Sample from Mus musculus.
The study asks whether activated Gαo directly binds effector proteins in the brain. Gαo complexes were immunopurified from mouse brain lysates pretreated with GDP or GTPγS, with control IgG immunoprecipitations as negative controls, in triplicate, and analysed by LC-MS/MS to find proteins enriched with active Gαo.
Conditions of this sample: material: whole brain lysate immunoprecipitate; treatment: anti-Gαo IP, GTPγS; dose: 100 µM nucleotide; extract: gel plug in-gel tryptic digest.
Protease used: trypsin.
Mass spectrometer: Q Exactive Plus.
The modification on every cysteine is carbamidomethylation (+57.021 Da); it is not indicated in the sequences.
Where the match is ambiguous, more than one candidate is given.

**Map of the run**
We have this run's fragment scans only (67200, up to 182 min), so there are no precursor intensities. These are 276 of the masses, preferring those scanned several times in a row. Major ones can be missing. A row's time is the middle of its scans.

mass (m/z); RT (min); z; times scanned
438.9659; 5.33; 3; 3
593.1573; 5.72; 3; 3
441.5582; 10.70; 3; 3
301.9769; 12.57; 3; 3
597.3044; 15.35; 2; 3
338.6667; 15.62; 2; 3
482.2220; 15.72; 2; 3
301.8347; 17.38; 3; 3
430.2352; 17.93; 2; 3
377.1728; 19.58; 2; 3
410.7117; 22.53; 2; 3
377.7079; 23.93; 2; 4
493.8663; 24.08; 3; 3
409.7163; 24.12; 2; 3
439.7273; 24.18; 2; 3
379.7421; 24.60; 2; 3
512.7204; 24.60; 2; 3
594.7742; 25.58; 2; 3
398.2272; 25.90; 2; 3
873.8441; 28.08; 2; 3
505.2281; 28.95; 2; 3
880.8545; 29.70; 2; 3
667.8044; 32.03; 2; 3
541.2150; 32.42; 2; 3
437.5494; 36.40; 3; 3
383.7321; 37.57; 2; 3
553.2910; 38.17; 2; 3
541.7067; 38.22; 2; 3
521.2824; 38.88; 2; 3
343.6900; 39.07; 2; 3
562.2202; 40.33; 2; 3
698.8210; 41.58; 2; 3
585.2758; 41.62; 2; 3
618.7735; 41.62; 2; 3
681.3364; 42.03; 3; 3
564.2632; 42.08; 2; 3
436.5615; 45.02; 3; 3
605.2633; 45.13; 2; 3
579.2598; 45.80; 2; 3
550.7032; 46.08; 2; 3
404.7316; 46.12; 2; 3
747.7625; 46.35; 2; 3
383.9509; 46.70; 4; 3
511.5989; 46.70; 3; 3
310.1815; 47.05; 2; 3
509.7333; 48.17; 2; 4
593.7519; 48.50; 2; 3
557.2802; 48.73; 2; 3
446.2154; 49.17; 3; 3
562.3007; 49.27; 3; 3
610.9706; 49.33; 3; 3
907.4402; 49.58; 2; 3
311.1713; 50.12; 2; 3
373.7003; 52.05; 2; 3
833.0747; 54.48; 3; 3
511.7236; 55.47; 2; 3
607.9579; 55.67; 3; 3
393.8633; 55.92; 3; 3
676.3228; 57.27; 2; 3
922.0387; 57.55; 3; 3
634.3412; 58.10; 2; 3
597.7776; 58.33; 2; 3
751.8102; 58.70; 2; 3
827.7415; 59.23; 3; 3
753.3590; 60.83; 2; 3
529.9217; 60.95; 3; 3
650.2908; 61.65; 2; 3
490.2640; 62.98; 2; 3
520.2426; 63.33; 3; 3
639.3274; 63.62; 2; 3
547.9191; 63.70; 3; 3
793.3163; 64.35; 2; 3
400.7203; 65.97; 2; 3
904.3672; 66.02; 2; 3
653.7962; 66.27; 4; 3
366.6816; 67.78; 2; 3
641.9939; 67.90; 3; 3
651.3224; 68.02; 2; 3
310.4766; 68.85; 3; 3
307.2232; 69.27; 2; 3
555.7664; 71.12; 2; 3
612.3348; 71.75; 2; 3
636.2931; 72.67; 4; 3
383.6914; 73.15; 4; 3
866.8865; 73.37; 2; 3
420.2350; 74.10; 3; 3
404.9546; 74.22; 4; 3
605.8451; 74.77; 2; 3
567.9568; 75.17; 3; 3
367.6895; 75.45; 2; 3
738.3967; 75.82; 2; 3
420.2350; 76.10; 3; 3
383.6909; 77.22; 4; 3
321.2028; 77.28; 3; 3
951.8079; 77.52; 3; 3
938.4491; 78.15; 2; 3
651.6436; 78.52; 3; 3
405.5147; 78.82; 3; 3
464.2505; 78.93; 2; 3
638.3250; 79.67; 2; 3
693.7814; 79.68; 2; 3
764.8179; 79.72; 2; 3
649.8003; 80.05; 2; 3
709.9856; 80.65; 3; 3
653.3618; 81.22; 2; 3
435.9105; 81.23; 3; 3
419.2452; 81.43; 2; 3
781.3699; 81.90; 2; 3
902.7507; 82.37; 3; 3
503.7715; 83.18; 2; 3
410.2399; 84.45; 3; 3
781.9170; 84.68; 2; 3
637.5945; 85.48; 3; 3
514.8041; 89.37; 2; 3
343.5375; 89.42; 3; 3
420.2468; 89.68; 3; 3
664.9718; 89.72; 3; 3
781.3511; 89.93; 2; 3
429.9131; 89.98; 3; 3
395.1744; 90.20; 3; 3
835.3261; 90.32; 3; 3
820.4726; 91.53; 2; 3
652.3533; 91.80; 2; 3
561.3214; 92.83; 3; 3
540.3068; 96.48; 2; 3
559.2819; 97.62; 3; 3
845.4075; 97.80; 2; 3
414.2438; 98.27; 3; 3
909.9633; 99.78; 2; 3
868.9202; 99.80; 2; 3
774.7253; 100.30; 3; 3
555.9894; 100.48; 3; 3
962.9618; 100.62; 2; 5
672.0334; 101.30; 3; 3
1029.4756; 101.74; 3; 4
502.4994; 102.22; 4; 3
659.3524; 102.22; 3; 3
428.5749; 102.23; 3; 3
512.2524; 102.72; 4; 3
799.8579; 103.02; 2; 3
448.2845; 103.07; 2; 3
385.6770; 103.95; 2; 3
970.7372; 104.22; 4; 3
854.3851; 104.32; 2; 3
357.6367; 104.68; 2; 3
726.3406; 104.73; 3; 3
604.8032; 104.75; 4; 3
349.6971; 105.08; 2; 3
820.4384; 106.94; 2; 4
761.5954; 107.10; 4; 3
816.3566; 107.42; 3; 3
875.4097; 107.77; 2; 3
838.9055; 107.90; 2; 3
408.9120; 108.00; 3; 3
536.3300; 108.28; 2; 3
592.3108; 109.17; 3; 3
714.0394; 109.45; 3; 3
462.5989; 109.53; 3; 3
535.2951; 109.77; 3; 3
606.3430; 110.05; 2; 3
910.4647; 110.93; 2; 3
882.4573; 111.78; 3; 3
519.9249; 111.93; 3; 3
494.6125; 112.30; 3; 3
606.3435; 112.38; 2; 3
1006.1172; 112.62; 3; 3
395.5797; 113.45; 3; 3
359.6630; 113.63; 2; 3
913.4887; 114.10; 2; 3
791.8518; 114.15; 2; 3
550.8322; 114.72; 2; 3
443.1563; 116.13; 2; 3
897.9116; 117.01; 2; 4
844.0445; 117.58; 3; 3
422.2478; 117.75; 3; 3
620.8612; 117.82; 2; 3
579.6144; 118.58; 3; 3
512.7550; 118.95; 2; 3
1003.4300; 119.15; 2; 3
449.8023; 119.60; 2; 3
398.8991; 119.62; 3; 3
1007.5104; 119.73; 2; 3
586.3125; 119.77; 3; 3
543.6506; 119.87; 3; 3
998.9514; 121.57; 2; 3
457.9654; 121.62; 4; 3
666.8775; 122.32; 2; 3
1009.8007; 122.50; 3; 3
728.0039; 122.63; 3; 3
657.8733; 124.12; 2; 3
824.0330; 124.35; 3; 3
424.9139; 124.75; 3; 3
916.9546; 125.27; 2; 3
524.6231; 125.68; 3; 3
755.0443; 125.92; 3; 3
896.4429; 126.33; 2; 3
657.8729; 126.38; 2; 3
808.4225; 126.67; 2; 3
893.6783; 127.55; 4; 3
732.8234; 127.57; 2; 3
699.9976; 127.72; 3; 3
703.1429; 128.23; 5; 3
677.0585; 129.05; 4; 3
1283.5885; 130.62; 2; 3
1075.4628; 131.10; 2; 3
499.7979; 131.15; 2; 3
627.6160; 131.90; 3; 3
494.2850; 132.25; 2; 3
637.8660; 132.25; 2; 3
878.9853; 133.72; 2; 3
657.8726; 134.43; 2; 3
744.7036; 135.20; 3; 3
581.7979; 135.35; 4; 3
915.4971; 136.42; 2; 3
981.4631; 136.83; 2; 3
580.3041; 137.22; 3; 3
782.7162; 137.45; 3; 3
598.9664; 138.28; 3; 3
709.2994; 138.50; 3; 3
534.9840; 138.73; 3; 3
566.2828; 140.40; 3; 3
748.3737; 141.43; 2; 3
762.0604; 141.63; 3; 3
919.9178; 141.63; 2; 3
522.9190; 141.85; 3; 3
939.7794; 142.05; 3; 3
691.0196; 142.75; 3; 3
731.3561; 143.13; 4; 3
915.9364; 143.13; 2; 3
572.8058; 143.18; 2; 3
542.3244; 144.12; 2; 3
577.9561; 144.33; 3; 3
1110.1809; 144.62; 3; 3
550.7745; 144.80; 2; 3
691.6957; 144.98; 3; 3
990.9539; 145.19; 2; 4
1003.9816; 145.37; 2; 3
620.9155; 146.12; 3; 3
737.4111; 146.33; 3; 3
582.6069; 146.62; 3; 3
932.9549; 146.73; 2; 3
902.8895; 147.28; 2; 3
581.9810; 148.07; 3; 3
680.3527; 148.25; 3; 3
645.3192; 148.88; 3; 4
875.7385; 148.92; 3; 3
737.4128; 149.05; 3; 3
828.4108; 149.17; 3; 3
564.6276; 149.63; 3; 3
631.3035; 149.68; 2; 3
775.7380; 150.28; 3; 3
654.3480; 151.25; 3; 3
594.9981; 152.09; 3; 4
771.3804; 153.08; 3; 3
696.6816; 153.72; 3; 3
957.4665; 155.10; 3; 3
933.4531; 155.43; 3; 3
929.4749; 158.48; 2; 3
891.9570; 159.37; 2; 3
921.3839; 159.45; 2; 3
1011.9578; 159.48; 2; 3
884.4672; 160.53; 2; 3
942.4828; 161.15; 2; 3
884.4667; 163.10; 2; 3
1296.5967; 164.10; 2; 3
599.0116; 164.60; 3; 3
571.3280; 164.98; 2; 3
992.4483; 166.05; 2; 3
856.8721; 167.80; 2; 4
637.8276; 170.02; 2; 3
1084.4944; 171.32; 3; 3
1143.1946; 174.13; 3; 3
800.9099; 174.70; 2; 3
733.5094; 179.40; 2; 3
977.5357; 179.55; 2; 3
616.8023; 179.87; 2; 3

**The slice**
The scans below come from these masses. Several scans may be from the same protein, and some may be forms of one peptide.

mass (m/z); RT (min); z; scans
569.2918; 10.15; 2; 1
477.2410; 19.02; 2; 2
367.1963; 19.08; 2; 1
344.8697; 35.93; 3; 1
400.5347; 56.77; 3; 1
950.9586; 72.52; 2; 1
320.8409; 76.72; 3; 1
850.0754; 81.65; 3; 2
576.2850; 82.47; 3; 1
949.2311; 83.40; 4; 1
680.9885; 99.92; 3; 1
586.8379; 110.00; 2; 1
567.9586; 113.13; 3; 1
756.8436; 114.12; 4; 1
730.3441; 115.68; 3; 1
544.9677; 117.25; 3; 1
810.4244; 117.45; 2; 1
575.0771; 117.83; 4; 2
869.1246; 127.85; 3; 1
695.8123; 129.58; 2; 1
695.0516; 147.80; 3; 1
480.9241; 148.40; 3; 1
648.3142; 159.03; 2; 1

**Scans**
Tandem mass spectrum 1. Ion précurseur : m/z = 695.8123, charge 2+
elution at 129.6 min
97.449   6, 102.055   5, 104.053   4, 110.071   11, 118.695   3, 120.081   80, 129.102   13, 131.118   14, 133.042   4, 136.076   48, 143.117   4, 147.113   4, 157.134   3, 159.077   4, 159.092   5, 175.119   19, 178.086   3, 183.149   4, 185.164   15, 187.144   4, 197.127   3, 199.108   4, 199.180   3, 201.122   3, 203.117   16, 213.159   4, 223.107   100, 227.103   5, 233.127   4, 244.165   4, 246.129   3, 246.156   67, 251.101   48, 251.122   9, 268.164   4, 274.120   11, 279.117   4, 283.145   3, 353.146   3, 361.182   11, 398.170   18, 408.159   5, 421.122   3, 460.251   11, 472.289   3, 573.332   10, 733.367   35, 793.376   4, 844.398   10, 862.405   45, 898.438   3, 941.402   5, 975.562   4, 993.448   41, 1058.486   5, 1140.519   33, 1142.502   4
Candidate: SYFMECLVDAR (prob. 0.99)
Labelled peaks:
97.449   6 (unknown), 102.055   5 (imm. E), 104.053   4 (imm. M), 110.071   11 (unknown), 118.695   3 (unknown), 120.081   80 (imm. F), 129.102   13 (unknown), 131.118   14 (unknown), 133.042   4 (imm. C(cam)), 136.076   48 (imm. Y), 143.117   4 (unknown), 147.113   4 (unknown), 157.134   3 (unknown), 159.077   4 (unknown), 159.092   5 (unknown), 175.119   19 (y1+), 178.086   3 (unknown), 183.149   4 (unknown), 185.164   15 (int(LV-CO)), 187.144   4 (unknown), 197.127   3 (unknown), 199.108   4 (unknown), 199.180   3 (unknown), 201.122   3 (unknown), 203.117   16 (unknown), 213.159   4 (int(LV)), 223.107   100 (a2+), 227.103   5 (unknown), 233.127   4 (unknown), 244.165   4 (unknown), 246.129   3 (unknown), 246.156   67 (y2+), 251.101   48 (b2+), 251.122   9 (int(FM-CO)), 268.164   4 (unknown), 274.120   11 (int(CL)), 279.117   4 (int(FM)), 283.145   3 (unknown), 353.146   3 (unknown), 361.182   11 (y3+), 398.170   18 (b3+), 408.159   5 (int(FME)), 421.122   3 (int(MEC)), 460.251   11 (y4+), 472.289   3 (unknown), 573.332   10 (y5+), 733.367   35 (y6+), 793.376   4 (unknown), 844.398   10 (y7-H2O+), 862.405   45 (y7+), 898.438   3 (unknown), 941.402   5 (unknown), 975.562   4 (unknown), 993.448   41 (y8+), 1058.486   5 (unknown), 1140.519   33 (y9+), 1142.502   4 (unknown)

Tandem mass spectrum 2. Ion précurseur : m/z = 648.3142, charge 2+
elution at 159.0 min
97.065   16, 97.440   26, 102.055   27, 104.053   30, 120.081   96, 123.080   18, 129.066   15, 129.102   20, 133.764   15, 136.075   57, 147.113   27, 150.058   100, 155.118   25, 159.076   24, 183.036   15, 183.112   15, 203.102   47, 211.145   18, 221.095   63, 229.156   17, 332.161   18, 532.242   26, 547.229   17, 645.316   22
Candidate: unidentified

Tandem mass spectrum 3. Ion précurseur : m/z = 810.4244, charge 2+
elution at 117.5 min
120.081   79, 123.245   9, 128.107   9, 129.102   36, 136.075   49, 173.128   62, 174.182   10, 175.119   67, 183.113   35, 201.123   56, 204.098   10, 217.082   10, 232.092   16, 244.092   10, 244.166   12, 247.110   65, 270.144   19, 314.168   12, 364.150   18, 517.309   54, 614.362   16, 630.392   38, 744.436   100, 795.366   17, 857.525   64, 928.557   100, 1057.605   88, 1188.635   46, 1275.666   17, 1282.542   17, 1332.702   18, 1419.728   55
Candidate: VTSGSMEALNLTQLR (prob. 0.99)
Labelled peaks:
120.081   79 (unknown), 123.245   9 (unknown), 128.107   9 (unknown), 129.102   36 (unknown), 136.075   49 (unknown), 173.128   62 (a2+), 174.182   10 (unknown), 175.119   67 (y1+), 183.113   35 (b2-H2O+), 201.123   56 (b2+), 204.098   10 (unknown), 217.082   10 (unknown), 232.092   16 (int(SGS)), 244.092   10 (unknown), 244.166   12 (unknown), 247.110   65 (unknown), 270.144   19 (b3-H2O+), 314.168   12 (int(EAL)), 364.150   18 (unknown), 517.309   54 (y4+), 614.362   16 (unknown), 630.392   38 (y5+), 744.436   100 (y6+), 795.366   17 (unknown), 857.525   64 (y7+), 928.557   100 (y8+), 1057.605   88 (y9+), 1188.635   46 (y10+), 1275.666   17 (y11+), 1282.542   17 (unknown), 1332.702   18 (y12+), 1419.728   55 (y13+)

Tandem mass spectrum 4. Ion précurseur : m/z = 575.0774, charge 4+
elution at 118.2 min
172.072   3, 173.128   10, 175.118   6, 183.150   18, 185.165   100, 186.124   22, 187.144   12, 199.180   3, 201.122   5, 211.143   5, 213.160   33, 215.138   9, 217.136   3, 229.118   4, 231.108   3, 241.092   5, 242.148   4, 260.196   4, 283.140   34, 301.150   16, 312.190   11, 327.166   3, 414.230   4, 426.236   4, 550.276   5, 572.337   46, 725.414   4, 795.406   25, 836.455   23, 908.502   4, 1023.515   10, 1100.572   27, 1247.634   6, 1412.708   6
Candidate: no peptide assigned

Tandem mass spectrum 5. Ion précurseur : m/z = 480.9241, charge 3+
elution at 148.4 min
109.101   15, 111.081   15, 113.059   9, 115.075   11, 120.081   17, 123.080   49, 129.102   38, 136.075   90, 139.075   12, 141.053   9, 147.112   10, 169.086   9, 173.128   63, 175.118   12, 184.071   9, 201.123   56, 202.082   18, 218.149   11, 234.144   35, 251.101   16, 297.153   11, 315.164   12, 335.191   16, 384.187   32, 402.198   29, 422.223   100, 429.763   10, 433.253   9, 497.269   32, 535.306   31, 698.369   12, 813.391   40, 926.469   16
Candidate: SINSILDYISTSK (prob. 0.99)
Labelled peaks:
109.101   15 (unknown), 111.081   15 (unknown), 113.059   9 (unknown), 115.075   11 (unknown), 120.081   17 (unknown), 123.080   49 (unknown), 129.102   38 (y1-H2O+), 136.075   90 (imm. Y), 139.075   12 (unknown), 141.053   9 (unknown), 147.112   10 (y1+), 169.086   9 (unknown), 173.128   63 (a2+), 175.118   12 (unknown), 184.071   9 (int(NS-H2O)), 201.123   56 (b2+), 202.082   18 (int(NS)), 218.149   11 (unknown), 234.144   35 (y2+), 251.101   16 (unknown), 297.153   11 (b3-H2O+), 315.164   12 (b3+), 335.191   16 (y3+), 384.187   32 (b4-H2O+), 402.198   29 (b4+), 422.223   100 (y4+), 429.763   10 (unknown), 433.253   9 (unknown), 497.269   32 (b5-H2O+), 535.306   31 (y5+), 698.369   12 (y6+), 813.391   40 (y7+), 926.469   16 (y8+)

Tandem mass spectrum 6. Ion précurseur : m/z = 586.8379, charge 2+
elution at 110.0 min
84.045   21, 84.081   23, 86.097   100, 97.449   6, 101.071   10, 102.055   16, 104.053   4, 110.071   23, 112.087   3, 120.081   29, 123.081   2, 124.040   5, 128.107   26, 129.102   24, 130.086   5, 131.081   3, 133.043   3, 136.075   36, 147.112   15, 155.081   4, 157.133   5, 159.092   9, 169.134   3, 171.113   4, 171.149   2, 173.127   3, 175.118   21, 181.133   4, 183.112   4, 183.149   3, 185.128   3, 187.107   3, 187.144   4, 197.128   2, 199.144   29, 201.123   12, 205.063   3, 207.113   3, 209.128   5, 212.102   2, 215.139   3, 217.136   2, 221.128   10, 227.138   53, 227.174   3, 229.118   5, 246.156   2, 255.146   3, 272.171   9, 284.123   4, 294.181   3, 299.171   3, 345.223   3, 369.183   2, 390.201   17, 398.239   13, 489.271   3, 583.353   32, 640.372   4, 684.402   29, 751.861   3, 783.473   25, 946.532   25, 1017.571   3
Candidate: [Acetyl]-LAYVTPTIPR (prob. 0.80)
Labelled peaks:
84.045   21 (unknown), 84.081   23 (unknown), 86.097   100 (imm. L/I), 97.449   6 (unknown), 101.071   10 (unknown), 102.055   16 (unknown), 104.053   4 (unknown), 110.071   23 (unknown), 112.087   3 (imm. R-NH3), 120.081   29 (unknown), 123.081   2 (unknown), 124.040   5 (unknown), 128.107   26 (a1+), 129.102   24 (unknown), 130.086   5 (unknown), 131.081   3 (unknown), 133.043   3 (unknown), 136.075   36 (imm. Y), 147.112   15 (unknown), 155.081   4 (unknown), 157.133   5 (unknown), 159.092   9 (unknown), 169.134   3 (unknown), 171.113   4 (unknown), 171.149   2 (unknown), 173.127   3 (int(VT-CO)), 175.118   21 (y1+), 181.133   4 (unknown), 183.112   4 (int(VT-H2O)), 183.149   3 (unknown), 185.128   3 (unknown), 187.107   3 (unknown), 187.144   4 (int(TI-CO)), 197.128   2 (int(TI-H2O)), 199.144   29 (a2+), 201.123   12 (int(VT)), 205.063   3 (unknown), 207.113   3 (unknown), 209.128   5 (b2-H2O+), 212.102   2 (unknown), 215.139   3 (int(TI)), 217.136   2 (unknown), 221.128   10 (unknown), 227.138   53 (b2+), 227.174   3 (unknown), 229.118   5 (unknown), 246.156   2 (unknown), 255.146   3 (y2-NH3+), 272.171   9 (y2+), 284.123   4 (unknown), 294.181   3 (unknown), 299.171   3 (unknown), 345.223   3 (unknown), 369.183   2 (unknown), 390.201   17 (b3+), 398.239   13 (unknown), 489.271   3 (b4+), 583.353   32 (y5+), 640.372   4 (unknown), 684.402   29 (y6+), 751.861   3 (unknown), 783.473   25 (y7+), 946.532   25 (y8+), 1017.571   3 (y9+)

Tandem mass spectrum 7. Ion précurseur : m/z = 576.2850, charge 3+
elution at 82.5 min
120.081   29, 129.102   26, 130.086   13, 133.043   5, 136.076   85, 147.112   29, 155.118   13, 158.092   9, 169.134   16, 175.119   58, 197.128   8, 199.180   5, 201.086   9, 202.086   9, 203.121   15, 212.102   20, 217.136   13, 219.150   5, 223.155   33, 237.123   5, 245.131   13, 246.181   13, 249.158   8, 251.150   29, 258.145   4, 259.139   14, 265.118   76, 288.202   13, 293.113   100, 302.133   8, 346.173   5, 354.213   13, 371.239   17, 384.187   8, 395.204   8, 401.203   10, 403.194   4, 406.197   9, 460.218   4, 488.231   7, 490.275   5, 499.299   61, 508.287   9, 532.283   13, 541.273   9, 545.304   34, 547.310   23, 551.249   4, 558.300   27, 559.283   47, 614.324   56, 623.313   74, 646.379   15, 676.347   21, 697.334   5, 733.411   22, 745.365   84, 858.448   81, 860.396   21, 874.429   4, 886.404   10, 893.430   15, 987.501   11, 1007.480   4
Candidate: HIGSIDPNCSVSDVVK (prob. 0.99)
Labelled peaks:
120.081   29 (unknown), 129.102   26 (y1-H2O+), 130.086   13 (y1-NH3+), 133.043   5 (imm. C(cam)), 136.076   85 (unknown), 147.112   29 (y1+), 155.118   13 (unknown), 158.092   9 (unknown), 169.134   16 (unknown), 175.119   58 (unknown), 197.128   8 (unknown), 199.180   5 (unknown), 201.086   9 (unknown), 202.086   9 (unknown), 203.121   15 (unknown), 212.102   20 (unknown), 217.136   13 (unknown), 219.150   5 (unknown), 223.155   33 (a2+), 237.123   5 (unknown), 245.131   13 (unknown), 246.181   13 (y2+), 249.158   8 (unknown), 251.150   29 (b2+), 258.145   4 (int(IGS)), 259.139   14 (unknown), 265.118   76 (unknown), 288.202   13 (unknown), 293.113   100 (unknown), 302.133   8 (int(VSD)), 346.173   5 (unknown), 354.213   13 (unknown), 371.239   17 (unknown), 384.187   8 (unknown), 395.204   8 (b4+), 401.203   10 (int(VSDV)), 403.194   4 (unknown), 406.197   9 (unknown), 460.218   4 (unknown), 488.231   7 (unknown), 490.275   5 (b5-H2O+), 499.299   61 (unknown), 508.287   9 (b5+), 532.283   13 (unknown), 541.273   9 (unknown), 545.304   34 (unknown), 547.310   23 (y5+), 551.249   4 (unknown), 558.300   27 (unknown), 559.283   47 (unknown), 614.324   56 (unknown), 623.313   74 (b6+), 646.379   15 (y6+), 676.347   21 (unknown), 697.334   5 (unknown), 733.411   22 (y7+), 745.365   84 (unknown), 858.448   81 (unknown), 860.396   21 (unknown), 874.429   4 (unknown), 886.404   10 (unknown), 893.430   15 (y8+), 987.501   11 (unknown), 1007.480   4 (y9+)

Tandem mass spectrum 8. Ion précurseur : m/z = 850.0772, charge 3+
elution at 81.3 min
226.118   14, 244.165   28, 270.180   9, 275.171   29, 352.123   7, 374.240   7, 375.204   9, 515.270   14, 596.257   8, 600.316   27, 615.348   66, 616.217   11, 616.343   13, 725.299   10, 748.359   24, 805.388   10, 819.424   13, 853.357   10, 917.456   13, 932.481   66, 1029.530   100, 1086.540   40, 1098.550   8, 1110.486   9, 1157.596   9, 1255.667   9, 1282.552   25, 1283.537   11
Candidate: unknown

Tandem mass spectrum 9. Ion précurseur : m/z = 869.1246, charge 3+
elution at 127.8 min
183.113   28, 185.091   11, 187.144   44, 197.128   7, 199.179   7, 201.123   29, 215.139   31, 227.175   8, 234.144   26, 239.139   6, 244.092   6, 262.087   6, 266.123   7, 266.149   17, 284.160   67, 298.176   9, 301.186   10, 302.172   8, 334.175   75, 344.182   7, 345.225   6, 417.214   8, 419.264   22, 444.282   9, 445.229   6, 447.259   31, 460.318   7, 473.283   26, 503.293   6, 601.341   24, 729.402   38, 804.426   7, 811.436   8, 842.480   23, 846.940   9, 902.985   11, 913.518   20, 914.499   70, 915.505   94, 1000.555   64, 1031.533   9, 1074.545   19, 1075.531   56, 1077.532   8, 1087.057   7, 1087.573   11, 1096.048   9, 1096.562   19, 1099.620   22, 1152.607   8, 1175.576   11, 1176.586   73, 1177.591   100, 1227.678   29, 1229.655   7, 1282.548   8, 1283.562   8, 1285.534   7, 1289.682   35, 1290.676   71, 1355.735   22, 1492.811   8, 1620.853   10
Candidate: VTTLEEQLAGAHQQVSALQQGAGIR (prob. 0.99)
Labelled peaks:
183.113   28 (b2-H2O+), 185.091   11 (unknown), 187.144   44 (unknown), 197.128   7 (unknown), 199.179   7 (unknown), 201.123   29 (b2+), 215.139   31 (unknown), 227.175   8 (unknown), 234.144   26 (unknown), 239.139   6 (unknown), 244.092   6 (unknown), 262.087   6 (unknown), 266.123   7 (int(GAH)), 266.149   17 (unknown), 284.160   67 (b3-H2O+), 298.176   9 (unknown), 301.186   10 (unknown), 302.172   8 (b3+), 334.175   75 (unknown), 344.182   7 (int(TLE)), 345.225   6 (y3+), 417.214   8 (unknown), 419.264   22 (unknown), 444.282   9 (unknown), 445.229   6 (int(TTLE)), 447.259   31 (unknown), 460.318   7 (unknown), 473.283   26 (y5+), 503.293   6 (unknown), 601.341   24 (y6+), 729.402   38 (y7+), 804.426   7 (unknown), 811.436   8 (unknown), 842.480   23 (y8+), 846.940   9 (b16++), 902.985   11 (y18++), 913.518   20 (y9+), 914.499   70 (unknown), 915.505   94 (unknown), 1000.555   64 (y10+), 1031.533   9 (y20++), 1074.545   19 (unknown), 1075.531   56 (unknown), 1077.532   8 (unknown), 1087.057   7 (b21-NH3++), 1087.573   11 (unknown), 1096.048   9 (y21++), 1096.562   19 (b11-NH3+), 1099.620   22 (y11+), 1152.607   8 (y22++), 1175.576   11 (unknown), 1176.586   73 (unknown), 1177.591   100 (unknown), 1227.678   29 (y12+), 1229.655   7 (unknown), 1282.548   8 (unknown), 1283.562   8 (unknown), 1285.534   7 (unknown), 1289.682   35 (unknown), 1290.676   71 (unknown), 1355.735   22 (y13+), 1492.811   8 (y14+), 1620.853   10 (y16+)

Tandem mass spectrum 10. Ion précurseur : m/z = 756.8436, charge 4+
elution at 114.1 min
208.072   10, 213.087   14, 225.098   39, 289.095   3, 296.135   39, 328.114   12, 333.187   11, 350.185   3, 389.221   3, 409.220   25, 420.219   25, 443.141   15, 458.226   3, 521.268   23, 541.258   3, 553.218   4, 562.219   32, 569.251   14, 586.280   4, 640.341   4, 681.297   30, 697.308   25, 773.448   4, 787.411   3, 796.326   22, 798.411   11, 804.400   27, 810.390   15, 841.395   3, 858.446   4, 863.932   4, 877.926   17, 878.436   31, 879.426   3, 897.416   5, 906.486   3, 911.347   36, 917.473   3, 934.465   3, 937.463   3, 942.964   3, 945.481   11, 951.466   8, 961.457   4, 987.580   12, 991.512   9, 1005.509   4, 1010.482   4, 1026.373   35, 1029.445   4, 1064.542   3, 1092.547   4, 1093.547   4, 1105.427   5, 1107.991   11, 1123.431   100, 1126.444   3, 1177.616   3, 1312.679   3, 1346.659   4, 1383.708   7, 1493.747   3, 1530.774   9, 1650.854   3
Candidate: SHALCQISAGSRPLEFFPDDDCTSSAR (prob. 0.99)
Labelled peaks:
208.072   10 (unknown), 213.087   14 (int(PD)), 225.098   39 (b2+), 289.095   3 (int(CQ)), 296.135   39 (b3+), 328.114   12 (int(PDD)), 333.187   11 (y3+), 350.185   3 (unknown), 389.221   3 (unknown), 409.220   25 (b4+), 420.219   25 (y4+), 443.141   15 (int(PDDD)), 458.226   3 (unknown), 521.268   23 (y5+), 541.258   3 (unknown), 553.218   4 (y10-H2O++), 562.219   32 (y10++), 569.251   14 (b5+), 586.280   4 (unknown), 640.341   4 (unknown), 681.297   30 (y6+), 697.308   25 (b6+), 773.448   4 (unknown), 787.411   3 (unknown), 796.326   22 (y7+), 798.411   11 (unknown), 804.400   27 (b15++), 810.390   15 (b7+), 841.395   3 (unknown), 858.446   4 (unknown), 863.932   4 (unknown), 877.926   17 (b16++), 878.436   31 (unknown), 879.426   3 (unknown), 897.416   5 (b8+), 906.486   3 (unknown), 911.347   36 (y8+), 917.473   3 (unknown), 934.465   3 (unknown), 937.463   3 (unknown), 942.964   3 (b17-NH3++), 945.481   11 (unknown), 951.466   8 (b17++), 961.457   4 (unknown), 987.580   12 (unknown), 991.512   9 (unknown), 1005.509   4 (unknown), 1010.482   4 (unknown), 1026.373   35 (y9+), 1029.445   4 (unknown), 1064.542   3 (unknown), 1092.547   4 (unknown), 1093.547   4 (unknown), 1105.427   5 (y10-H2O+), 1107.991   11 (y20++), 1123.431   100 (y10+), 1126.444   3 (unknown), 1177.616   3 (unknown), 1312.679   3 (unknown), 1346.659   4 (unknown), 1383.708   7 (unknown), 1493.747   3 (unknown), 1530.774   9 (unknown), 1650.854   3 (unknown)

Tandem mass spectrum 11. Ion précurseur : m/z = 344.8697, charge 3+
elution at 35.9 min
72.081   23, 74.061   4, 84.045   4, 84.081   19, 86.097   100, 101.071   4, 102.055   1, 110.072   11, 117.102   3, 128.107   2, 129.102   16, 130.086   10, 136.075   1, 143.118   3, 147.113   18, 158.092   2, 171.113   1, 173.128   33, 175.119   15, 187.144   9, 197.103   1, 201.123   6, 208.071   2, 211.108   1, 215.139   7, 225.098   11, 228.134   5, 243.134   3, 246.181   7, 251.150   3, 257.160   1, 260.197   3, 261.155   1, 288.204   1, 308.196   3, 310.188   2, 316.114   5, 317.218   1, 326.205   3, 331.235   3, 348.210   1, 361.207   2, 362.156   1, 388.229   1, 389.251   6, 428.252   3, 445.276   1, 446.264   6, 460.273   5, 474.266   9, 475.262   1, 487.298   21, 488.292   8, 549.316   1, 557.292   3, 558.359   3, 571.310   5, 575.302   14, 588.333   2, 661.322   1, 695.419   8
Candidate: LSHHLQGLK (prob. 0.99)
Labelled peaks:
72.081   23 (unknown), 74.061   4 (y1++), 84.045   4 (imm. Q-NH3), 84.081   19 (imm. K-NH3), 86.097   100 (imm. L/I), 101.071   4 (imm. Q), 102.055   1 (unknown), 110.072   11 (imm. H), 117.102   3 (unknown), 128.107   2 (unknown), 129.102   16 (y1-H2O+), 130.086   10 (y1-NH3+), 136.075   1 (unknown), 143.118   3 (int(GL-CO)), 147.113   18 (y1+), 158.092   2 (unknown), 171.113   1 (int(GL)), 173.128   33 (a2+), 175.119   15 (unknown), 187.144   9 (unknown), 197.103   1 (int(SH-CO)), 201.123   6 (b2+), 208.071   2 (unknown), 211.108   1 (unknown), 215.139   7 (unknown), 225.098   11 (int(SH)), 228.134   5 (unknown), 243.134   3 (unknown), 246.181   7 (unknown), 251.150   3 (int(HL)), 257.160   1 (unknown), 260.197   3 (y2+), 261.155   1 (unknown), 288.204   1 (unknown), 308.196   3 (unknown), 310.188   2 (a3+), 316.114   5 (unknown), 317.218   1 (y3+), 326.205   3 (unknown), 331.235   3 (unknown), 348.210   1 (y6++), 361.207   2 (unknown), 362.156   1 (int(SHH)), 388.229   1 (unknown), 389.251   6 (unknown), 428.252   3 (y4-NH3+), 445.276   1 (y4+), 446.264   6 (unknown), 460.273   5 (unknown), 474.266   9 (unknown), 475.262   1 (unknown), 487.298   21 (unknown), 488.292   8 (unknown), 549.316   1 (unknown), 557.292   3 (unknown), 558.359   3 (y5+), 571.310   5 (unknown), 575.302   14 (unknown), 588.333   2 (unknown), 661.322   1 (unknown), 695.419   8 (y6+)

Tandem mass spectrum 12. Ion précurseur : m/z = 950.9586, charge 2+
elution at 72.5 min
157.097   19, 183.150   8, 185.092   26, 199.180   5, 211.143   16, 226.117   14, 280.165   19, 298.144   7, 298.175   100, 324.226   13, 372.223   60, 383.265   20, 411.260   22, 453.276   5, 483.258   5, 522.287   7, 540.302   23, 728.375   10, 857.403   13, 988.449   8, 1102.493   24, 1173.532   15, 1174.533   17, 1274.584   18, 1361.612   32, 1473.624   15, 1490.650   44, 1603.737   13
Candidate: SPLIESTANMENNQPQK (prob. 0.99)
Labelled peaks:
157.097   19 (a2+), 183.150   8 (int(PL-CO)), 185.092   26 (b2+), 199.180   5 (unknown), 211.143   16 (int(PL)), 226.117   14 (int(QP)), 280.165   19 (b3-H2O+), 298.144   7 (unknown), 298.175   100 (b3+), 324.226   13 (int(PLI)), 372.223   60 (y3+), 383.265   20 (a4+), 411.260   22 (b4+), 453.276   5 (unknown), 483.258   5 (y4-NH3+), 522.287   7 (b5-H2O+), 540.302   23 (b5+), 728.375   10 (b7+), 857.403   13 (y7+), 988.449   8 (y8+), 1102.493   24 (y9+), 1173.532   15 (b11+), 1174.533   17 (b11+ 13C), 1274.584   18 (y11+), 1361.612   32 (y12+), 1473.624   15 (y13-NH3+), 1490.650   44 (y13+), 1603.737   13 (y14+)

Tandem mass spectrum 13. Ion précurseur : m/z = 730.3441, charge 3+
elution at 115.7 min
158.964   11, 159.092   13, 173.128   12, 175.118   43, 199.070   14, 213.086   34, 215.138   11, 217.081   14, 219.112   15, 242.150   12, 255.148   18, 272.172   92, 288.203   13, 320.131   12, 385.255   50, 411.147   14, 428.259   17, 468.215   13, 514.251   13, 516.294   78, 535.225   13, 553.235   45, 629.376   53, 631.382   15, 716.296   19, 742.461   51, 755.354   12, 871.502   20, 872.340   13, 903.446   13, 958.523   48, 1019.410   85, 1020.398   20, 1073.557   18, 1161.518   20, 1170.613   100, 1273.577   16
Candidate: HAESQYSSEPDSELLMLPR (prob. 0.99)
Labelled peaks:
158.964   11 (unknown), 159.092   13 (unknown), 173.128   12 (unknown), 175.118   43 (y1+), 199.070   14 (int(ES-H2O)), 213.086   34 (int(PD)), 215.138   11 (unknown), 217.081   14 (int(ES)), 219.112   15 (unknown), 242.150   12 (unknown), 255.148   18 (y2-NH3+), 272.172   92 (y2+), 288.203   13 (unknown), 320.131   12 (b3-H2O+), 385.255   50 (y3+), 411.147   14 (unknown), 428.259   17 (unknown), 468.215   13 (unknown), 514.251   13 (unknown), 516.294   78 (y4+), 535.225   13 (b5-H2O+), 553.235   45 (b5+), 629.376   53 (y5+), 631.382   15 (unknown), 716.296   19 (b6+), 742.461   51 (y6+), 755.354   12 (unknown), 871.502   20 (y7+), 872.340   13 (b8-H2O+), 903.446   13 (unknown), 958.523   48 (y8+), 1019.410   85 (b9+), 1020.398   20 (unknown), 1073.557   18 (y9+), 1161.518   20 (unknown), 1170.613   100 (y10+), 1273.577   16 (unknown)

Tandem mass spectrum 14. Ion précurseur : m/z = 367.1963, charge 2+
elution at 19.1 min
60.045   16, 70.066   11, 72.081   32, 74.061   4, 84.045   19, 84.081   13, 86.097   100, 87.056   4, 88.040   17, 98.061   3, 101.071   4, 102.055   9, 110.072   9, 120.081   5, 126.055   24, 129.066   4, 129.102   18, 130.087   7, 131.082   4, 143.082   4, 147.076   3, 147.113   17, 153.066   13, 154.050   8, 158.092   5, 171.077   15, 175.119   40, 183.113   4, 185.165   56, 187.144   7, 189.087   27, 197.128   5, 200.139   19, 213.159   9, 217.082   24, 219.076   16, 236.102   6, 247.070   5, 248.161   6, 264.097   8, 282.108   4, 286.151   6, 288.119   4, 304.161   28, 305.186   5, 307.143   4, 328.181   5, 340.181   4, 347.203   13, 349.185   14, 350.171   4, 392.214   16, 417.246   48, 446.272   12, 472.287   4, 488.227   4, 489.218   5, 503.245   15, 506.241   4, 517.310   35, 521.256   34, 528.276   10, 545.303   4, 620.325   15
Candidate: SEAVTAR (prob. 0.99)
Labelled peaks:
60.045   16 (a1+), 70.066   11 (unknown), 72.081   32 (imm. V), 74.061   4 (imm. T), 84.045   19 (imm. E-H2O), 84.081   13 (unknown), 86.097   100 (unknown), 87.056   4 (unknown), 88.040   17 (unknown), 98.061   3 (unknown), 101.071   4 (unknown), 102.055   9 (imm. E), 110.072   9 (unknown), 120.081   5 (unknown), 126.055   24 (unknown), 129.066   4 (unknown), 129.102   18 (unknown), 130.087   7 (unknown), 131.082   4 (unknown), 143.082   4 (unknown), 147.076   3 (unknown), 147.113   17 (unknown), 153.066   13 (unknown), 154.050   8 (unknown), 158.092   5 (y1-NH3+), 171.077   15 (unknown), 175.119   40 (y1+), 183.113   4 (unknown), 185.165   56 (unknown), 187.144   7 (unknown), 189.087   27 (a2+), 197.128   5 (unknown), 200.139   19 (unknown), 213.159   9 (unknown), 217.082   24 (b2+), 219.076   16 (unknown), 236.102   6 (unknown), 247.070   5 (unknown), 248.161   6 (unknown), 264.097   8 (unknown), 282.108   4 (unknown), 286.151   6 (unknown), 288.119   4 (b3+), 304.161   28 (unknown), 305.186   5 (unknown), 307.143   4 (unknown), 328.181   5 (unknown), 340.181   4 (unknown), 347.203   13 (y3+), 349.185   14 (unknown), 350.171   4 (unknown), 392.214   16 (unknown), 417.246   48 (unknown), 446.272   12 (y4+), 472.287   4 (unknown), 488.227   4 (unknown), 489.218   5 (unknown), 503.245   15 (unknown), 506.241   4 (unknown), 517.310   35 (y5+), 521.256   34 (unknown), 528.276   10 (unknown), 545.303   4 (unknown), 620.325   15 (unknown)

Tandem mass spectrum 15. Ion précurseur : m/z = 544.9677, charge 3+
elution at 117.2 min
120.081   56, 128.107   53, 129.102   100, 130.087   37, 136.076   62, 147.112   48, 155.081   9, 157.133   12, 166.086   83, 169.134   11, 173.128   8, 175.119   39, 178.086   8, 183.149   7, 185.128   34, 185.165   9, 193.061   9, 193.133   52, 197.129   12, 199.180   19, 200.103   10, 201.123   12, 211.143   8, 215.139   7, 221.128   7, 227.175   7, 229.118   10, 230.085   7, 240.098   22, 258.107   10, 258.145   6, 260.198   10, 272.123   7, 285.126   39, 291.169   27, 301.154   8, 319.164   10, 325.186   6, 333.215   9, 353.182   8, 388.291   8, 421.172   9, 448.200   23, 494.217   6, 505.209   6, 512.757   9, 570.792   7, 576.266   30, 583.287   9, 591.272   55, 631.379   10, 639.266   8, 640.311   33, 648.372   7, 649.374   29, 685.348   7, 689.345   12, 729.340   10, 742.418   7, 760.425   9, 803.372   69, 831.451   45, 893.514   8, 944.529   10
Candidate: [Acetyl]-LYEQILAENEKLK (prob. 0.90)
Labelled peaks:
120.081   56 (unknown), 128.107   53 (a1+), 129.102   100 (y1-H2O+), 130.087   37 (y1-NH3+), 136.076   62 (imm. Y), 147.112   48 (y1+), 155.081   9 (unknown), 157.133   12 (unknown), 166.086   83 (unknown), 169.134   11 (unknown), 173.128   8 (unknown), 175.119   39 (unknown), 178.086   8 (unknown), 183.149   7 (unknown), 185.128   34 (unknown), 185.165   9 (unknown), 193.061   9 (unknown), 193.133   52 (unknown), 197.129   12 (unknown), 199.180   19 (unknown), 200.103   10 (unknown), 201.123   12 (unknown), 211.143   8 (unknown), 215.139   7 (unknown), 221.128   7 (unknown), 227.175   7 (unknown), 229.118   10 (unknown), 230.085   7 (unknown), 240.098   22 (unknown), 258.107   10 (unknown), 258.145   6 (unknown), 260.198   10 (y2+), 272.123   7 (unknown), 285.126   39 (unknown), 291.169   27 (a2+), 301.154   8 (b2-H2O+), 319.164   10 (b2+), 325.186   6 (unknown), 333.215   9 (unknown), 353.182   8 (unknown), 388.291   8 (y3+), 421.172   9 (int(YEQ)), 448.200   23 (b3+), 494.217   6 (unknown), 505.209   6 (unknown), 512.757   9 (unknown), 570.792   7 (unknown), 576.266   30 (b4+), 583.287   9 (unknown), 591.272   55 (unknown), 631.379   10 (y5+), 639.266   8 (unknown), 640.311   33 (unknown), 648.372   7 (unknown), 649.374   29 (unknown), 685.348   7 (unknown), 689.345   12 (b5+), 729.340   10 (unknown), 742.418   7 (y6-H2O+), 760.425   9 (y6+), 803.372   69 (unknown), 831.451   45 (y7+), 893.514   8 (unknown), 944.529   10 (y8+)

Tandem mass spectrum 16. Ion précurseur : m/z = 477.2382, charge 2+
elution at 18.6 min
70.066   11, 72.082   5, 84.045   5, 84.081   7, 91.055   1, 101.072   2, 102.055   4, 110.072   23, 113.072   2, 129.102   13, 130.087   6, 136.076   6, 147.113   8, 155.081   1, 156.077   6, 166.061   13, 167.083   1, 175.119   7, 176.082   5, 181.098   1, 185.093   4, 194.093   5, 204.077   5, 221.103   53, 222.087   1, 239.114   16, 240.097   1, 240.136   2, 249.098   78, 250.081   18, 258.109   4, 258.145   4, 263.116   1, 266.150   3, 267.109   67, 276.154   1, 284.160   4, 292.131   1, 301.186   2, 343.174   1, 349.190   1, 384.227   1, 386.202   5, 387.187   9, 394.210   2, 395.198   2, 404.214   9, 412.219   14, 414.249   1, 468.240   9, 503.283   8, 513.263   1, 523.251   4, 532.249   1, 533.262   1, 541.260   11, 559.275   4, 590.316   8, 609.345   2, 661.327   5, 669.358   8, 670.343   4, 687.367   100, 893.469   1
Candidate: EHPSVQEK (prob. 0.99)
Labelled peaks:
70.066   11 (imm. P), 72.082   5 (imm. V), 84.045   5 (imm. E-H2O), 84.081   7 (imm. K-NH3), 91.055   1 (unknown), 101.072   2 (imm. Q), 102.055   4 (a1+), 110.072   23 (imm. H), 113.072   2 (unknown), 129.102   13 (y1-H2O+), 130.087   6 (y1-NH3+), 136.076   6 (unknown), 147.113   8 (y1+), 155.081   1 (unknown), 156.077   6 (unknown), 166.061   13 (unknown), 167.083   1 (int(PS-H2O)), 175.119   7 (unknown), 176.082   5 (unknown), 181.098   1 (unknown), 185.093   4 (int(PS)), 194.093   5 (unknown), 204.077   5 (unknown), 221.103   53 (unknown), 222.087   1 (unknown), 239.114   16 (a2+), 240.097   1 (int(QE-H2O)), 240.136   2 (unknown), 249.098   78 (b2-H2O+), 250.081   18 (unknown), 258.109   4 (int(QE)), 258.145   4 (y2-H2O+), 263.116   1 (unknown), 266.150   3 (int(PSV-H2O)), 267.109   67 (b2+), 276.154   1 (y2+), 284.160   4 (int(PSV)), 292.131   1 (unknown), 301.186   2 (unknown), 343.174   1 (unknown), 349.190   1 (unknown), 384.227   1 (unknown), 386.202   5 (y3-H2O+), 387.187   9 (y3-NH3+), 394.210   2 (unknown), 395.198   2 (unknown), 404.214   9 (y3+), 412.219   14 (int(PSVQ)), 414.249   1 (unknown), 468.240   9 (unknown), 503.283   8 (y4+), 513.263   1 (unknown), 523.251   4 (unknown), 532.249   1 (b5-H2O+), 533.262   1 (unknown), 541.260   11 (int(PSVQE)), 559.275   4 (unknown), 590.316   8 (y5+), 609.345   2 (unknown), 661.327   5 (unknown), 669.358   8 (y6-H2O+), 670.343   4 (y6-NH3+), 687.367   100 (y6+), 893.469   1 (unknown)

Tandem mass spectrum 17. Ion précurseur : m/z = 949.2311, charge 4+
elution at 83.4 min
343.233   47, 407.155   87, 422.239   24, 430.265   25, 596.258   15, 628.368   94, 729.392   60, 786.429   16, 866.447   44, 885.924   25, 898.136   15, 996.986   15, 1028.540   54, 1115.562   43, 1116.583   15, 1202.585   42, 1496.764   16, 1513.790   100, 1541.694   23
Candidate: TKPMASVSNAHTSSTQAAPAAVTAPTLSSNQGTPTSPVK (prob. 0.90)
Labelled peaks:
343.233   47 (y3+), 407.155   87 (unknown), 422.239   24 (unknown), 430.265   25 (y4+), 596.258   15 (unknown), 628.368   94 (y6+), 729.392   60 (unknown), 786.429   16 (y8+), 866.447   44 (unknown), 885.924   25 (b18++), 898.136   15 (unknown), 996.986   15 (b21-NH3++), 1028.540   54 (y10+), 1115.562   43 (y11+), 1116.583   15 (unknown), 1202.585   42 (y12+), 1496.764   16 (y31++), 1513.790   100 (y15+), 1541.694   23 (unknown)

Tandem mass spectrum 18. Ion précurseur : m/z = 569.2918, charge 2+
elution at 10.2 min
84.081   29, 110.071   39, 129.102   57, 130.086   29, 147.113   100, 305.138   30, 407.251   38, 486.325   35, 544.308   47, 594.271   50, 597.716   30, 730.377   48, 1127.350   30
Candidate: RHIHGESSSK (prob. 0.90)
Labelled peaks:
84.081   29 (imm. K-NH3), 110.071   39 (imm. H), 129.102   57 (y1-H2O+), 130.086   29 (y1-NH3+), 147.113   100 (y1+), 305.138   30 (unknown), 407.251   38 (b3+), 486.325   35 (unknown), 544.308   47 (b4+), 594.271   50 (y6+), 597.716   30 (unknown), 730.377   48 (b6+), 1127.350   30 (unknown)

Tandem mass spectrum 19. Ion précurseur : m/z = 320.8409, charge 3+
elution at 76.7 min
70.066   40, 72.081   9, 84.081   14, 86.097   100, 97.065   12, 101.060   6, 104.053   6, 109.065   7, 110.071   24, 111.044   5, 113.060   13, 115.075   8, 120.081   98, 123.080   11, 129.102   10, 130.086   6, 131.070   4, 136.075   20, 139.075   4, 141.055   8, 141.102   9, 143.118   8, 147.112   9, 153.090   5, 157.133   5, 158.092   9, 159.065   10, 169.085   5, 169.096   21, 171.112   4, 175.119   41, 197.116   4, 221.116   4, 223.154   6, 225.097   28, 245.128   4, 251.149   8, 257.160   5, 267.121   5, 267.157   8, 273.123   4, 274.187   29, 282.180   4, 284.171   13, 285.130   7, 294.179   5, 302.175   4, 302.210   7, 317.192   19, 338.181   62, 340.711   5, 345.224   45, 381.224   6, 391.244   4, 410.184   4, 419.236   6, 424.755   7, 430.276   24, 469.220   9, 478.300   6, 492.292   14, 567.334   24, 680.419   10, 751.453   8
Candidate: SHLMFAVR (prob. 0.99)
Labelled peaks:
70.066   40 (unknown), 72.081   9 (imm. V), 84.081   14 (unknown), 86.097   100 (imm. L/I), 97.065   12 (unknown), 101.060   6 (unknown), 104.053   6 (imm. M), 109.065   7 (unknown), 110.071   24 (imm. H), 111.044   5 (unknown), 113.060   13 (unknown), 115.075   8 (unknown), 120.081   98 (imm. F), 123.080   11 (unknown), 129.102   10 (unknown), 130.086   6 (unknown), 131.070   4 (unknown), 136.075   20 (unknown), 139.075   4 (unknown), 141.055   8 (unknown), 141.102   9 (unknown), 143.118   8 (int(AV-CO)), 147.112   9 (unknown), 153.090   5 (unknown), 157.133   5 (unknown), 158.092   9 (y1-NH3+), 159.065   10 (unknown), 169.085   5 (unknown), 169.096   21 (unknown), 171.112   4 (int(AV)), 175.119   41 (y1+), 197.116   4 (unknown), 221.116   4 (unknown), 223.154   6 (int(HL-CO)), 225.097   28 (b2+), 245.128   4 (unknown), 251.149   8 (int(HL)), 257.160   5 (y2-NH3+), 267.121   5 (unknown), 267.157   8 (unknown), 273.123   4 (unknown), 274.187   29 (y2+), 282.180   4 (unknown), 284.171   13 (unknown), 285.130   7 (unknown), 294.179   5 (unknown), 302.175   4 (unknown), 302.210   7 (unknown), 317.192   19 (unknown), 338.181   62 (b3+), 340.711   5 (unknown), 345.224   45 (y3+), 381.224   6 (unknown), 391.244   4 (unknown), 410.184   4 (unknown), 419.236   6 (unknown), 424.755   7 (unknown), 430.276   24 (unknown), 469.220   9 (b4+), 478.300   6 (unknown), 492.292   14 (y4+), 567.334   24 (unknown), 680.419   10 (unknown), 751.453   8 (unknown)
Likely interfering peptide: LPALHIAAR (3+, m/z 321.20): b3+ 282.180, y3+ 317.192, y4+ 430.276, y5+ 567.334, y6+ 680.419, y7+ 751.453

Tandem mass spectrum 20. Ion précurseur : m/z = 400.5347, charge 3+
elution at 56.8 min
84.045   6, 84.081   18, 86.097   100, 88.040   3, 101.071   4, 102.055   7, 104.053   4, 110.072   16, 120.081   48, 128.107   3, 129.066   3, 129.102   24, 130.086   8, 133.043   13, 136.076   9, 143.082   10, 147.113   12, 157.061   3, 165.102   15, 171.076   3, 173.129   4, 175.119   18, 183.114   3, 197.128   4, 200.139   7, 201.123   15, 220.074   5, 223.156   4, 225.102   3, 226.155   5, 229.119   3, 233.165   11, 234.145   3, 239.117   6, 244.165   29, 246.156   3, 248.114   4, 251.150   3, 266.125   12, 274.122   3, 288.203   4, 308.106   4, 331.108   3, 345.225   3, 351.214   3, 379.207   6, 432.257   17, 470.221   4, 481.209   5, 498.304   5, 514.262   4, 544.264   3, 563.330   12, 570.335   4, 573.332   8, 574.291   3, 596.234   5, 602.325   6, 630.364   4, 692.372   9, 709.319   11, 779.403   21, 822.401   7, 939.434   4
Candidate: LFKCKECSK (prob. 0.85)
Labelled peaks:
84.045   6 (imm. E-H2O), 84.081   18 (imm. K-NH3), 86.097   100 (imm. L/I), 88.040   3 (unknown), 101.071   4 (unknown), 102.055   7 (imm. E), 104.053   4 (unknown), 110.072   16 (unknown), 120.081   48 (imm. F), 128.107   3 (unknown), 129.066   3 (unknown), 129.102   24 (y1-H2O+), 130.086   8 (y1-NH3+), 133.043   13 (imm. C(cam)), 136.076   9 (unknown), 143.082   10 (unknown), 147.113   12 (y1+), 157.061   3 (unknown), 165.102   15 (unknown), 171.076   3 (unknown), 173.129   4 (unknown), 175.119   18 (unknown), 183.114   3 (unknown), 197.128   4 (unknown), 200.139   7 (unknown), 201.123   15 (unknown), 220.074   5 (unknown), 223.156   4 (unknown), 225.102   3 (unknown), 226.155   5 (unknown), 229.119   3 (unknown), 233.165   11 (a2+), 234.145   3 (y2+), 239.117   6 (unknown), 244.165   29 (unknown), 246.156   3 (unknown), 248.114   4 (unknown), 251.150   3 (unknown), 266.125   12 (unknown), 274.122   3 (unknown), 288.203   4 (unknown), 308.106   4 (unknown), 331.108   3 (unknown), 345.225   3 (unknown), 351.214   3 (unknown), 379.207   6 (unknown), 432.257   17 (unknown), 470.221   4 (y7++), 481.209   5 (unknown), 498.304   5 (unknown), 514.262   4 (unknown), 544.264   3 (unknown), 563.330   12 (unknown), 570.335   4 (unknown), 573.332   8 (unknown), 574.291   3 (unknown), 596.234   5 (unknown), 602.325   6 (unknown), 630.364   4 (unknown), 692.372   9 (unknown), 709.319   11 (unknown), 779.403   21 (unknown), 822.401   7 (unknown), 939.434   4 (y7+)

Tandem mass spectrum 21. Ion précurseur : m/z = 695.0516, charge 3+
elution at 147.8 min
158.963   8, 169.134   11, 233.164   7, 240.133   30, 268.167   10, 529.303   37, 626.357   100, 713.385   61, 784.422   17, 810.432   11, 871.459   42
Candidate: GSIPTSLTALSLASASPPLSGR (prob. 0.60)
Labelled peaks:
158.963   8 (unknown), 169.134   11 (unknown), 233.164   7 (unknown), 240.133   30 (b3-H2O+), 268.167   10 (unknown), 529.303   37 (y5+), 626.357   100 (y6+), 713.385   61 (y7+), 784.422   17 (y8+), 810.432   11 (b9-H2O+), 871.459   42 (y9+)

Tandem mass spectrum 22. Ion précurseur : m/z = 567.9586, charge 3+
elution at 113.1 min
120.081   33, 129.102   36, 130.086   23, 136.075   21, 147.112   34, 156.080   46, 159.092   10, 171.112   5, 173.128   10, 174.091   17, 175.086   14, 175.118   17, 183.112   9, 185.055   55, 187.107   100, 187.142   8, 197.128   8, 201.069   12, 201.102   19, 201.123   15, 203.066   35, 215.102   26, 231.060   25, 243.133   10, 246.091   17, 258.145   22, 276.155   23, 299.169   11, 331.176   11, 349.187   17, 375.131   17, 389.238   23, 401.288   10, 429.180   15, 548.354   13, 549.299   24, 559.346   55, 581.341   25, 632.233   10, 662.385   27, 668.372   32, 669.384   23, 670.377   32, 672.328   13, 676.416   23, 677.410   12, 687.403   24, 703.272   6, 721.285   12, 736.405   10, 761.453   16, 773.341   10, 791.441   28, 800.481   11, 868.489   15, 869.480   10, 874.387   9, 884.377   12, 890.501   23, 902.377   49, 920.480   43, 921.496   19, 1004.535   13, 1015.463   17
Candidate: DDTGRVEELQGLLEK (prob. 0.99)
Labelled peaks:
120.081   33 (unknown), 129.102   36 (y1-H2O+), 130.086   23 (y1-NH3+), 136.075   21 (unknown), 147.112   34 (y1+), 156.080   46 (unknown), 159.092   10 (unknown), 171.112   5 (unknown), 173.128   10 (unknown), 174.091   17 (unknown), 175.086   14 (unknown), 175.118   17 (unknown), 183.112   9 (unknown), 185.055   55 (unknown), 187.107   100 (unknown), 187.142   8 (unknown), 197.128   8 (unknown), 201.069   12 (unknown), 201.102   19 (unknown), 201.123   15 (unknown), 203.066   35 (a2+), 215.102   26 (unknown), 231.060   25 (b2+), 243.133   10 (unknown), 246.091   17 (unknown), 258.145   22 (y2-H2O+), 276.155   23 (y2+), 299.169   11 (int(LQG)), 331.176   11 (unknown), 349.187   17 (unknown), 375.131   17 (unknown), 389.238   23 (y3+), 401.288   10 (unknown), 429.180   15 (unknown), 548.354   13 (unknown), 549.299   24 (unknown), 559.346   55 (y5+), 581.341   25 (unknown), 632.233   10 (unknown), 662.385   27 (unknown), 668.372   32 (unknown), 669.384   23 (y6-H2O+), 670.377   32 (y6-NH3+), 672.328   13 (unknown), 676.416   23 (unknown), 677.410   12 (unknown), 687.403   24 (y6+), 703.272   6 (unknown), 721.285   12 (unknown), 736.405   10 (y13++), 761.453   16 (unknown), 773.341   10 (b7+), 791.441   28 (unknown), 800.481   11 (y7+), 868.489   15 (unknown), 869.480   10 (unknown), 874.387   9 (a8+), 884.377   12 (b8-H2O+), 890.501   23 (unknown), 902.377   49 (b8+), 920.480   43 (unknown), 921.496   19 (unknown), 1004.535   13 (unknown), 1015.463   17 (b9+)

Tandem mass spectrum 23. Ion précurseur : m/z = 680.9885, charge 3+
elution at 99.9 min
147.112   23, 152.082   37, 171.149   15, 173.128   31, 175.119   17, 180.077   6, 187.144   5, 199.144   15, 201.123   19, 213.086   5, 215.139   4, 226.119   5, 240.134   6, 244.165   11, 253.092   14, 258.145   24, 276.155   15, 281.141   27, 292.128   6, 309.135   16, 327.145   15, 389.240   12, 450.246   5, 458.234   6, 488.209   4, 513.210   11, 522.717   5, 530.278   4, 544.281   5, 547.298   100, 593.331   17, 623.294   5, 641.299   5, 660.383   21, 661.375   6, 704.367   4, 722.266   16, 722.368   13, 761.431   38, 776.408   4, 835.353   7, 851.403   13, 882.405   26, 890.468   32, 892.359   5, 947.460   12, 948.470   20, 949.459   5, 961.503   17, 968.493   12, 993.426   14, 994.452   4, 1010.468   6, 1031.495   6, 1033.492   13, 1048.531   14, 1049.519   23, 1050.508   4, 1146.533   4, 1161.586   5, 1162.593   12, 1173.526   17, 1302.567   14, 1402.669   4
Candidate: DHHSGGMLGTSAETLPAGFR (prob. 0.99)
Labelled peaks:
147.112   23 (unknown), 152.082   37 (unknown), 171.149   15 (unknown), 173.128   31 (unknown), 175.119   17 (y1+), 180.077   6 (unknown), 187.144   5 (unknown), 199.144   15 (unknown), 201.123   19 (unknown), 213.086   5 (unknown), 215.139   4 (unknown), 226.119   5 (int(PAG)), 240.134   6 (unknown), 244.165   11 (unknown), 253.092   14 (b2+), 258.145   24 (unknown), 276.155   15 (unknown), 281.141   27 (unknown), 292.128   6 (unknown), 309.135   16 (unknown), 327.145   15 (unknown), 389.240   12 (unknown), 450.246   5 (y4+), 458.234   6 (unknown), 488.209   4 (b10-H2O++), 513.210   11 (unknown), 522.717   5 (unknown), 530.278   4 (y5-NH3+), 544.281   5 (unknown), 547.298   100 (y5+), 593.331   17 (unknown), 623.294   5 (unknown), 641.299   5 (unknown), 660.383   21 (y6+), 661.375   6 (unknown), 704.367   4 (unknown), 722.266   16 (b7+), 722.368   13 (unknown), 761.431   38 (y7+), 776.408   4 (unknown), 835.353   7 (b8+), 851.403   13 (unknown), 882.405   26 (unknown), 890.468   32 (y8+), 892.359   5 (b9+), 947.460   12 (unknown), 948.470   20 (unknown), 949.459   5 (unknown), 961.503   17 (y9+), 968.493   12 (unknown), 993.426   14 (b10+), 994.452   4 (unknown), 1010.468   6 (unknown), 1031.495   6 (unknown), 1033.492   13 (unknown), 1048.531   14 (y10+), 1049.519   23 (unknown), 1050.508   4 (unknown), 1146.533   4 (unknown), 1161.586   5 (unknown), 1162.593   12 (unknown), 1173.526   17 (unknown), 1302.567   14 (unknown), 1402.669   4 (unknown)

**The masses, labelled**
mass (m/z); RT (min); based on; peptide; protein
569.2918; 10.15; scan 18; RHIHGESSSK; Rims1
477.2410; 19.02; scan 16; EHPSVQEK; Mapk8ip3
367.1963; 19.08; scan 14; SEAVTAR; Mapk8ip3
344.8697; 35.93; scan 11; LSHHLQGLK; Vps51
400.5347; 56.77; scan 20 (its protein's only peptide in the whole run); LFKCKECSK; Znf354a (rests on one peptide)
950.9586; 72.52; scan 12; SPLIESTANMENNQPQK; Ppp1r12a
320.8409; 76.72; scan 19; SHLMFAVR; Tsc22d4
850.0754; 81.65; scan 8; unassigned; -
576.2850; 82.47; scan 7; HIGSIDPNCSVSDVVK; Pdk2
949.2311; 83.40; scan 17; TKPMASVSNAHTSSTQAAPAAVTAPTLSSNQGTPTSPVK; Ppp1r12a
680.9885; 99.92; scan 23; DHHSGGMLGTSAETLPAGFR; Ppfia4
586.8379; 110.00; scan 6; [Acetyl]-LAYVTPTIPR (uncertain); Ppp1r12a, if the peptide is right
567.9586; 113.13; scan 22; DDTGRVEELQGLLEK; Ppfia4
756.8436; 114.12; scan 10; SHALCQISAGSRPLEFFPDDDCTSSAR; Mapk8ip3
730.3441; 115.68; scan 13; HAESQYSSEPDSELLMLPR; Rims1
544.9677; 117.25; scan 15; [Acetyl]-LYEQILAENEKLK; Ppp1r12a
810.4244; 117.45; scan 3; VTSGSMEALNLTQLR; Ppfia4
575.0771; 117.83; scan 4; unassigned; -
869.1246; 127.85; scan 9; VTTLEEQLAGAHQQVSALQQGAGIR; Ppfia4
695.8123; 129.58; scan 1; SYFMECLVDAR; Ppfia4
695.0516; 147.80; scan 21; GSIPTSLTALSLASASPPLSGR (uncertain); Ppfia4, if the peptide is right
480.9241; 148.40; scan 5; SINSILDYISTSK; Cops2
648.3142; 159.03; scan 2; unassigned; -

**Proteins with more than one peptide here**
- Scans 1, 3, 9, 22 and 23: 5 peptides of Liprin-alpha 4 (Ppfia4, B8QI36). These scans cover residues 179-203, 223-237, 609-623, 963-973 and 1129-1148 of its 1187 residues. Scan 21 may belong here too.
- Scans 10, 14 and 16: 3 peptides of C-Jun-amino-terminal kinase-interacting protein 3 (Mapk8ip3, Q9ESN9). These scans cover residues 489-495, 561-568 and 614-640 of its 1337 residues.
- Scans 12, 15 and 17: 3 peptides of Protein phosphatase 1 regulatory subunit 12A (Ppp1r12a, Q9DBR7). These scans cover residues 299-315, 374-412 and 934-946 of its 1029 residues. Scan 6 may belong here too.
- Scans 13 and 18: 2 peptides of Regulating synaptic membrane exocytosis protein 1 (Rims1, Q99NE5). These scans cover residues 722-731 and 842-860 of its 1463 residues.